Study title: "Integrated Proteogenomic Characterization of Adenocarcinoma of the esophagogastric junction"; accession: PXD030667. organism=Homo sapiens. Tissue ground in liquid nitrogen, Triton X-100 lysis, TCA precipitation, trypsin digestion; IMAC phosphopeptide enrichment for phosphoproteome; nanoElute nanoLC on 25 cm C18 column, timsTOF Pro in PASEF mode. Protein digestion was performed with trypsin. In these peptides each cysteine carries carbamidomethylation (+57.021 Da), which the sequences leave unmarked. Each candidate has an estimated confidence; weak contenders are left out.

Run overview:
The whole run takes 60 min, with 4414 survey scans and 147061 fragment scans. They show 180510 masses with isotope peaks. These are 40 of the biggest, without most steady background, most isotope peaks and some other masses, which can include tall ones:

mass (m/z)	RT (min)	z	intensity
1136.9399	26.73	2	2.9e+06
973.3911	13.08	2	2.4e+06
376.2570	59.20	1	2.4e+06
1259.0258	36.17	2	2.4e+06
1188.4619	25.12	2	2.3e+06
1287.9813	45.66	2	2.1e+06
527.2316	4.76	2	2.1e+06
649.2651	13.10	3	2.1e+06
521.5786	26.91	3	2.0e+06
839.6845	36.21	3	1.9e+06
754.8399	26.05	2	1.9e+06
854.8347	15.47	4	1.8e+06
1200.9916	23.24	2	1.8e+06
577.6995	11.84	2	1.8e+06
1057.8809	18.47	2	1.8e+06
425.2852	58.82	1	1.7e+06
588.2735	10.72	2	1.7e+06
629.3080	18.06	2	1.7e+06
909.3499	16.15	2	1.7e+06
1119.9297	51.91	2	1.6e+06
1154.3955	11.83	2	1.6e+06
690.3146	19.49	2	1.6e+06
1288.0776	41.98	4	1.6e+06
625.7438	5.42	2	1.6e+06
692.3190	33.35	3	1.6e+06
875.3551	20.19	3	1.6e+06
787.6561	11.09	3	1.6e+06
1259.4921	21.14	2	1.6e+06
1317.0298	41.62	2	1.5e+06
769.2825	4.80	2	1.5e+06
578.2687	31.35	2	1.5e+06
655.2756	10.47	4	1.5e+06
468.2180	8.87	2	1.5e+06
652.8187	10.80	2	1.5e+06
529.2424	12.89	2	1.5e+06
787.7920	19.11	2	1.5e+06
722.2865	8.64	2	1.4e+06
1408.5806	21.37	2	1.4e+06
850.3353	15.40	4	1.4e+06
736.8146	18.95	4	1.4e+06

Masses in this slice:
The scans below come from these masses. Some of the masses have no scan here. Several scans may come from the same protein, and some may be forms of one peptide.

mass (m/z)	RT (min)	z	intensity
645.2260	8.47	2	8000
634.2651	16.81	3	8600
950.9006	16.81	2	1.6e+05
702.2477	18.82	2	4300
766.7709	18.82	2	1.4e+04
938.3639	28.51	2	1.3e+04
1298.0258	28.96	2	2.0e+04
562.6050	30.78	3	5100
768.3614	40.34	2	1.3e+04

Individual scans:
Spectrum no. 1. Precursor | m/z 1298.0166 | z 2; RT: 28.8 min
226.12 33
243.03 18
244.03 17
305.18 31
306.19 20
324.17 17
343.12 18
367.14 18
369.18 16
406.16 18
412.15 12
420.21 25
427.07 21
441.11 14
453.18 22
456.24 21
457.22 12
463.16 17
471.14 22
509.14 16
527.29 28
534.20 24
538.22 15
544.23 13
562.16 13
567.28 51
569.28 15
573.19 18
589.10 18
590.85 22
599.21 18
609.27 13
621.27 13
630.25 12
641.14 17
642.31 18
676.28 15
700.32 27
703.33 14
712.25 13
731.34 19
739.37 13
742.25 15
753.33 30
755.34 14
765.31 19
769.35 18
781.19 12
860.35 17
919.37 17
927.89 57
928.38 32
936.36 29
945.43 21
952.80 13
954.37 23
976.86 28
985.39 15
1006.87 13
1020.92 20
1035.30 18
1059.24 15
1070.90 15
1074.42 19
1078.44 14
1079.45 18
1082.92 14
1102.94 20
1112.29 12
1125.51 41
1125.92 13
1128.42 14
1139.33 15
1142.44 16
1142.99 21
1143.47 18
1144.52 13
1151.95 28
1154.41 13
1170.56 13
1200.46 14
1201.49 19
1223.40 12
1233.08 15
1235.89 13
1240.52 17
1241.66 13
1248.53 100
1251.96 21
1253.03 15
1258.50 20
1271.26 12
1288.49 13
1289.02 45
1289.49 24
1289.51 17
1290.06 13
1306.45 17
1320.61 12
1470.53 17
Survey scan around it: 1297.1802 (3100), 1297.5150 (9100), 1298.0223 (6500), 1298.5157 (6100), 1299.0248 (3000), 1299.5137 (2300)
Labelled peaks:
ion	m/z
y3	305.18
y4	420.21
y5	567.28
y7	753.33
y10	1125.51
y11	1240.52
y17++	976.86
b4	456.24
b5	527.29
b6	642.31
y17-H3PO4++	927.89
y18-H3PO4++	985.39
y19-H3PO4++	1020.92
y21-H3PO4++	1142.44
p-H3PO4++	1248.53
p-NH3++	1289.02
Interpretation: VIENADGS(+79.97)EEETDTRDADFN(+0.98)GTK isolated at M+1
Conf.: about even, 40%
Other possibilities: n/a

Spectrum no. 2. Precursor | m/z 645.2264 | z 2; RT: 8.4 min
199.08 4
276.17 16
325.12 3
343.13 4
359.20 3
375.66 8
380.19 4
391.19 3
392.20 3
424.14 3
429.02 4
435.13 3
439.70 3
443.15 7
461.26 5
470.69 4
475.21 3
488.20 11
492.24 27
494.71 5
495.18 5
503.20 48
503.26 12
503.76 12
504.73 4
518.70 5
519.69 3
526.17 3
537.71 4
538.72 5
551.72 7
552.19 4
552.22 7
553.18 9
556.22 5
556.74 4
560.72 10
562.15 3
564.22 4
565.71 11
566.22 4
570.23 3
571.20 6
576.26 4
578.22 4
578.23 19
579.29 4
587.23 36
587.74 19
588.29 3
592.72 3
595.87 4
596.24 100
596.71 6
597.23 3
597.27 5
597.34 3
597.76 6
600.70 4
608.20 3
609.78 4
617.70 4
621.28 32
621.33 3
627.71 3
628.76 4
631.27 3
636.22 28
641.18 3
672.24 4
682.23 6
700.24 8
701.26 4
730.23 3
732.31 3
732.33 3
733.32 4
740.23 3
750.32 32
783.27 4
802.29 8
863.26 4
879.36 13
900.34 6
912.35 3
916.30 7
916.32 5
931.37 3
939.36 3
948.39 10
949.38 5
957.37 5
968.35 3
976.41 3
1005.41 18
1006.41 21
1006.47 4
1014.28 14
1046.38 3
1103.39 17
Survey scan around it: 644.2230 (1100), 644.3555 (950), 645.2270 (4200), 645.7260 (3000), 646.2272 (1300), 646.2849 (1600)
Labelled peaks:
ion	m/z
y2	276.17
y3	391.19
y4	492.24
y5	621.28
y6	750.32
y6++	375.66
y7	879.36
y8	1046.38
y9	1103.39
y9++	552.19
b9	1014.28
y4-NH3	475.21
y6-H2O	732.31
y8-H3PO4	948.39
y9-H3PO4	1005.41
y9-H3PO4++	503.20
y10-H3PO4++	560.72
y10-H2O++	600.70
b6-H3PO4	571.20
b7-H3PO4	700.24
b9-H3PO4	916.32
p-H3PO4++	596.24
p-H2O++	636.22
y9-H3PO4 isotope	1006.41
Interpretation: ADGS(+79.97)EEETDTR
Conf.: almost certain, 99%
Other possibilities: n/a

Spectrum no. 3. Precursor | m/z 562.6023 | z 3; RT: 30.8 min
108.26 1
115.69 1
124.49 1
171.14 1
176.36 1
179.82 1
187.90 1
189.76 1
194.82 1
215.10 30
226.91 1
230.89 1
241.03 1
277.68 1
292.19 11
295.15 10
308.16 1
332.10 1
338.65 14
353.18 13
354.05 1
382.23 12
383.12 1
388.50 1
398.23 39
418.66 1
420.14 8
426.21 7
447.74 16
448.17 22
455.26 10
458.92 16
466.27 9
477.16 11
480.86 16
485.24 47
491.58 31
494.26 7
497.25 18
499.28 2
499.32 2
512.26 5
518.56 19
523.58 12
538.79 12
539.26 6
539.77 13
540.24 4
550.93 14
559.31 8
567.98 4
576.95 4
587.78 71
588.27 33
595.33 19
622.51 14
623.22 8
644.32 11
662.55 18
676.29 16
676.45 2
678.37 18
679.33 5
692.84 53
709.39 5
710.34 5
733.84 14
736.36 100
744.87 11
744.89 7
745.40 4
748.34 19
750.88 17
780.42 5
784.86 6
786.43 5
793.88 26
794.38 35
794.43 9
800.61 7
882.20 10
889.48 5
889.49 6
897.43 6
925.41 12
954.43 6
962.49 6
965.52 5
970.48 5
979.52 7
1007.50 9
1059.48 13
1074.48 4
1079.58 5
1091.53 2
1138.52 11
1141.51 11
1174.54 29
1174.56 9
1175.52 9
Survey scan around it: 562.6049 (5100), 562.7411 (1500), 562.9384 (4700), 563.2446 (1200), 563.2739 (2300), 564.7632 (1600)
Labelled peaks:
ion	m/z
y4	398.23
y6	676.29
y6++	338.65
y10++	539.26
y11	1174.54
y11++	587.78
y12++	644.32
y13++	692.84
y14++	736.36
y15++	793.88
b2	215.10
b5	512.26
y10-H3PO4	979.52
y10-H2O	1059.48
y11-H3PO4++	538.79
y12-H3PO4++	595.33
y15-H3PO4++	744.89
y15-H2O++	784.86
b5-H2O	494.26
b10-NH3++	497.25
y15++ isotope	794.38
Interpretation: VDSPLPSDKAPT(+79.97)PPGK
Conf.: highly likely, 90%
Other possibilities: VDSPLPS(+79.97)DKAPTPPGK [less likely, 5%]
Same sequence; the site is what is uncertain.

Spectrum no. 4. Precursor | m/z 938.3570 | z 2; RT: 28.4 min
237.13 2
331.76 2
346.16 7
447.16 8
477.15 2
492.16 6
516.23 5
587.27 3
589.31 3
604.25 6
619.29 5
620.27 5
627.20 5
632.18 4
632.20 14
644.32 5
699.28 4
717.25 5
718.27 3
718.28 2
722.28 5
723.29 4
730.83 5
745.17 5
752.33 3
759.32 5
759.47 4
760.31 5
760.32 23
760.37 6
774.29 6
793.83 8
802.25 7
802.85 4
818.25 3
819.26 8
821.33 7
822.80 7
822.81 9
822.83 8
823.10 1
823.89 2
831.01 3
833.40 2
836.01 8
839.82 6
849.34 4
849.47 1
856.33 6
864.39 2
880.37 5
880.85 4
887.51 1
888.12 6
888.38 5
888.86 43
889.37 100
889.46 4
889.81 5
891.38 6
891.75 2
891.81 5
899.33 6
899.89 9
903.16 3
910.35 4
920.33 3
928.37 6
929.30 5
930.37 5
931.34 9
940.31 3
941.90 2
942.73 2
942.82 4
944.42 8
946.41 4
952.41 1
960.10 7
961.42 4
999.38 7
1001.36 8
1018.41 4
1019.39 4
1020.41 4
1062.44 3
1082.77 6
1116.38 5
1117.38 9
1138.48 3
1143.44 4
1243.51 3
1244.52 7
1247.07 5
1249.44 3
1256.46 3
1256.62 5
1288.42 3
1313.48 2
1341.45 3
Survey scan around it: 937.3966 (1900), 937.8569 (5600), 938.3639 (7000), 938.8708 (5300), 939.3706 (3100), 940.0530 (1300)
Labelled peaks: no ion series assigned
Interpretation: none found

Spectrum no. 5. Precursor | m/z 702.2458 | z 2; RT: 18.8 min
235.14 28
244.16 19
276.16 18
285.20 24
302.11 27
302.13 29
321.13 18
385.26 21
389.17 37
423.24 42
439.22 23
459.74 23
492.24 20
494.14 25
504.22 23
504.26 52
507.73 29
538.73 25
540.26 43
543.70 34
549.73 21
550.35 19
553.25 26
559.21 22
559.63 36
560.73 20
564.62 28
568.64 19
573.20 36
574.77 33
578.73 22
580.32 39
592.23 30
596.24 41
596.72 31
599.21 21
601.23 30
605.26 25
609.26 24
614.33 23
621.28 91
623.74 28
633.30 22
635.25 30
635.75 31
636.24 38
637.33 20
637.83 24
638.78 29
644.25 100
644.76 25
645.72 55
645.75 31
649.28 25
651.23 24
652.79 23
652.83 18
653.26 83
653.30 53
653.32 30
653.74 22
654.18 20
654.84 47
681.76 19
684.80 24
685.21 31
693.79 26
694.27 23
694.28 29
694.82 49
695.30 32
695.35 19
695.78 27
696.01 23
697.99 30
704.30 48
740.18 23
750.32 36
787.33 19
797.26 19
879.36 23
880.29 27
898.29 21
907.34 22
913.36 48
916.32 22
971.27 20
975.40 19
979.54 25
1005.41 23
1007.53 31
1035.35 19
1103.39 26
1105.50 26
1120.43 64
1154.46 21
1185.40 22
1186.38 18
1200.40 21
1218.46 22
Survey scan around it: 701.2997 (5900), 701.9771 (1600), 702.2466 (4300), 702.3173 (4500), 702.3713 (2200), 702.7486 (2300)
Relative to scan 2, this peptide measures about 114.04 Da heavier. Shared peaks include that scan's y2, y4, y5, y6, y7 and y9.
Labelled peaks:
ion	m/z
y2	276.16
y4	492.24
y5	621.28
y6	750.32
y7	879.36
y9	1103.39
b6	654.18
y9-H3PO4	1005.41
y10-H3PO4	1120.43
y10-H2O	1200.40
y10-H3PO4++	560.73
y11-H3PO4++	596.24
p-H3PO4++	653.26
Interpretation: NADGS(+79.97)EEETDTR
Conf.: almost certain, 99%
Other possibilities: n/a

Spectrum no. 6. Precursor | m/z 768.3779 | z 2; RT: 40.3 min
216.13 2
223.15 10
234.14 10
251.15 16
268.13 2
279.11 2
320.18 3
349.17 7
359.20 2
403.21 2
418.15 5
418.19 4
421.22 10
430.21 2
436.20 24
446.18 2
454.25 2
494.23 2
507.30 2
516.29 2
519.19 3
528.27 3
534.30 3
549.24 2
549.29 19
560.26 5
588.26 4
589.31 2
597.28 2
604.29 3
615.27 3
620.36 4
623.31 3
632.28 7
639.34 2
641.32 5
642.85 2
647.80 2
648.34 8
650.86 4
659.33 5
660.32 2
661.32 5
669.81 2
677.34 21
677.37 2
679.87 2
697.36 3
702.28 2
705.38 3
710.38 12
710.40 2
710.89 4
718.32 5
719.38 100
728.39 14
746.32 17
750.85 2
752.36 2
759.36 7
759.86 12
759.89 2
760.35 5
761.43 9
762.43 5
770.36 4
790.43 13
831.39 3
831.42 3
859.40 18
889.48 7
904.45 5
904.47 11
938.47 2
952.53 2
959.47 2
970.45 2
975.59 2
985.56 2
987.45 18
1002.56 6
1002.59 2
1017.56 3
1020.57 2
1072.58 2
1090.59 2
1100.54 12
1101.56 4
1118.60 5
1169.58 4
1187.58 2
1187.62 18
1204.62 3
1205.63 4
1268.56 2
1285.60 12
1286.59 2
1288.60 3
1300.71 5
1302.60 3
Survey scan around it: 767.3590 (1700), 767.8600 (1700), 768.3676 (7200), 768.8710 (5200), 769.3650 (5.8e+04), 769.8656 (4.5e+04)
Labelled peaks:
ion	m/z
y2	234.14
y3	349.17
y4	436.20
y5	549.29
y6	677.34
y7	790.43
y8	904.47
y9	1017.56
y10	1118.60
y11	1285.60
b2	251.15
b3	418.15
b4	519.19
b5	632.28
b6	746.32
b7	859.40
b7++	430.21
b8	987.45
b8++	494.23
b9	1100.54
b10	1187.58
b11	1302.60
y2-H2O	216.13
y4-H2O	418.19
y6-H2O	659.33
y6-NH3	660.32
y10-NH3	1101.56
y11-H3PO4	1187.62
y11-NH3	1268.56
y12-H3PO4	1300.71
y12-H3PO4++	650.86
b4-H3PO4	421.22
b5-H3PO4	534.30
b6-H3PO4	648.34
b7-H3PO4	761.43
b8-H3PO4	889.48
b9-H3PO4	1002.56
b10-H2O	1169.58
b11-H3PO4	1204.62
a2	223.15
a6	718.32
p-H3PO4++	719.38
p-H2O++	759.36
p-NH3++	759.86
b11-H3PO4 isotope	1205.63
Interpretation: HIS(+79.97)TLNIQLSDSK
Conf.: almost certain, 98%
Other possibilities: n/a

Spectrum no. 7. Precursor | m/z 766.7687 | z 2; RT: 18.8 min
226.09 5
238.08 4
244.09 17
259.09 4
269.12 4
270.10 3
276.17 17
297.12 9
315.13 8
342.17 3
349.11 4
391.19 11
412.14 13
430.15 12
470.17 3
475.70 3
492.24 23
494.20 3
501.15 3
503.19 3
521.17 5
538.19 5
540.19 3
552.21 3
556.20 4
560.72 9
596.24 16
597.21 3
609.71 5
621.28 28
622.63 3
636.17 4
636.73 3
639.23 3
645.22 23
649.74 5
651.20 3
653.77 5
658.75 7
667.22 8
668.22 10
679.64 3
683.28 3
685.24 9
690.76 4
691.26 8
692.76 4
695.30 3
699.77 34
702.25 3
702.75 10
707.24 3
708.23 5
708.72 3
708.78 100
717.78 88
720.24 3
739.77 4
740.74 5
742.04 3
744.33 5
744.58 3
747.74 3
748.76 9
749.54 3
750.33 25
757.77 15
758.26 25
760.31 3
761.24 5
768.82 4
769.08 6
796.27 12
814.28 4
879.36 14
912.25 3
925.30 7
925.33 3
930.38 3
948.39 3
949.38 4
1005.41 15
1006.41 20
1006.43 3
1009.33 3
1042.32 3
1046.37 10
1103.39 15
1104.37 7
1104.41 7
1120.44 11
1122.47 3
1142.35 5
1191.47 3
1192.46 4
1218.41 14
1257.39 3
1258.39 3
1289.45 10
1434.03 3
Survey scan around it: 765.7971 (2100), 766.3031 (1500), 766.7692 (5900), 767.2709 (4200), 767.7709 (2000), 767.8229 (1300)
Compared with scan 5, the neutral mass is about 129.05 Da heavier. The two peak together, so the shorter may have broken off the longer in the ion source. Recurring here: that scan's y2, y4, y5, y6, y7 and y9.
Labelled peaks:
ion	m/z
y2	276.17
y3	391.19
y4	492.24
y5	621.28
y6	750.33
y7	879.36
y8	1046.37
y9	1103.39
y10	1218.41
y10++	609.71
y11	1289.45
y11++	645.22
y12++	702.25
b2	244.09
b3	315.13
b4	430.15
b8	912.25
b10	1142.35
b11	1257.39
y8-H3PO4	948.39
y9-H3PO4	1005.41
y10-H3PO4	1120.44
y10-H3PO4++	560.72
y11-H3PO4	1191.47
y11-H3PO4++	596.24
y11-NH3++	636.73
b2-H2O	226.09
b3-H2O	297.12
b4-H2O	412.14
b6-H3PO4	556.20
b6-H2O	636.17
b7-H3PO4	685.24
b8-H3PO4	814.28
p-H3PO4++	717.78
p-H2O++	757.77
p-NH3++	758.26
internal EE	259.09
y11-H3PO4 isotope	1192.46
b11 isotope	1258.39
Interpretation: ENADGS(+79.97)EEETDTR
Conf.: almost certain, 99%
Other possibilities: n/a

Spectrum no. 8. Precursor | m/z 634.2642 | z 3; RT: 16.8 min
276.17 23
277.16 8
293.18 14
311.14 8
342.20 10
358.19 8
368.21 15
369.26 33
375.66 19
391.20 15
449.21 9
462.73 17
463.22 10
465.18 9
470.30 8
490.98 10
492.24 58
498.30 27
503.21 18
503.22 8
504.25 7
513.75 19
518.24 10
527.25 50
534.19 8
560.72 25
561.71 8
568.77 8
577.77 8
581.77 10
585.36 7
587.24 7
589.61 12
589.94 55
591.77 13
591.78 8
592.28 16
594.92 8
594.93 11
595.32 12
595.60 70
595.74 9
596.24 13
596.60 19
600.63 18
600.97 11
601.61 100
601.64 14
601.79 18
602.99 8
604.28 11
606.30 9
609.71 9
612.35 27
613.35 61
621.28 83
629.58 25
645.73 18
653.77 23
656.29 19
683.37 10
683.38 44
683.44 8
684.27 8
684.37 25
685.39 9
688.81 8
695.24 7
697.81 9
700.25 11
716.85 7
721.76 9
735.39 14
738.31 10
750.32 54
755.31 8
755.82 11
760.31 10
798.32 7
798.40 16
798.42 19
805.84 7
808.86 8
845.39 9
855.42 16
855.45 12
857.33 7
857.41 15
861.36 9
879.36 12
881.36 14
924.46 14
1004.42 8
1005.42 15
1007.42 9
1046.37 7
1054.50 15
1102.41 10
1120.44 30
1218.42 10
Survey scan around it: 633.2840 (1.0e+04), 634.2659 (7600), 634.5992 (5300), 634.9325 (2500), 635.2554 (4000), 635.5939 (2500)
Against scan 7, the neutral mass is about 368.25 Da heavier. Shared peaks include scan 7's y3, y4, y5, y6, y7, y8, y10 and y10++. Shifted by that mass: scan 7's b2 to 612.35 (b5 here), b3 to 683.38 (b6 here), b4 to 798.42 (b7 here).
Labelled peaks:
ion	m/z
y2	276.17
y3	391.20
y4	492.24
y5	621.28
y5++	311.14
y6	750.32
y6++	375.66
y7	879.36
y8	1046.37
y10	1218.42
y10++	609.71
b3	369.26
b4	498.30
b5	612.35
b6	683.38
b6++	342.20
b7	798.42
b8	855.42
y7-H2O	861.36
y9-H3PO4	1005.42
y10-H3PO4	1120.44
y10-H3PO4++	560.72
y11-H3PO4++	596.24
b5-NH3	595.32
b9-H3PO4	924.46
b9-H2O	1004.42
b9-H3PO4++	462.73
b9-NH3++	503.21
b10-H3PO4++	527.25
b11-H3PO4++	591.77
b12-H3PO4++	656.29
a4	470.30
p-H3PO4+++	601.61
Interpretation: RVIENADGS(+79.97)EEETDTR
Conf.: almost certain, 99%
Other possibilities: n/a

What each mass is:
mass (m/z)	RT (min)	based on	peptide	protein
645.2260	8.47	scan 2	ADGS(+79.97)EEETDTR	MYH11
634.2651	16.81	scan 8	RVIENADGS(+79.97)EEETDTR	MYH11
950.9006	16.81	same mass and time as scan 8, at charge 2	RVIENADGS(+79.97)EEETDTR	MYH11
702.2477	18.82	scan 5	NADGS(+79.97)EEETDTR	MYH11
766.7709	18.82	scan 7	ENADGS(+79.97)EEETDTR	MYH11
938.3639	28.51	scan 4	no label	-
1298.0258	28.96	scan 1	VIENADGS(+79.97)EEETDTRDADFN(+0.98)GTK isolated at M+1 (only a guess)	MYH11, if the peptide is right
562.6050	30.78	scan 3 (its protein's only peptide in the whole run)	VDSPLPSDKAPT(+79.97)PPGK (site uncertain)	TMEM115 (rests on one peptide)
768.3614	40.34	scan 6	HIS(+79.97)TLNIQLSDSK	MYH11

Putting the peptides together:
- Scans 2, 5, 6, 7 and 8: 5 peptides of Myosin-11 (MYH11, P35749). These scans cover residues 1365-1377 and 1946-1961 of its 1972 residues. Scan 1 may belong here too.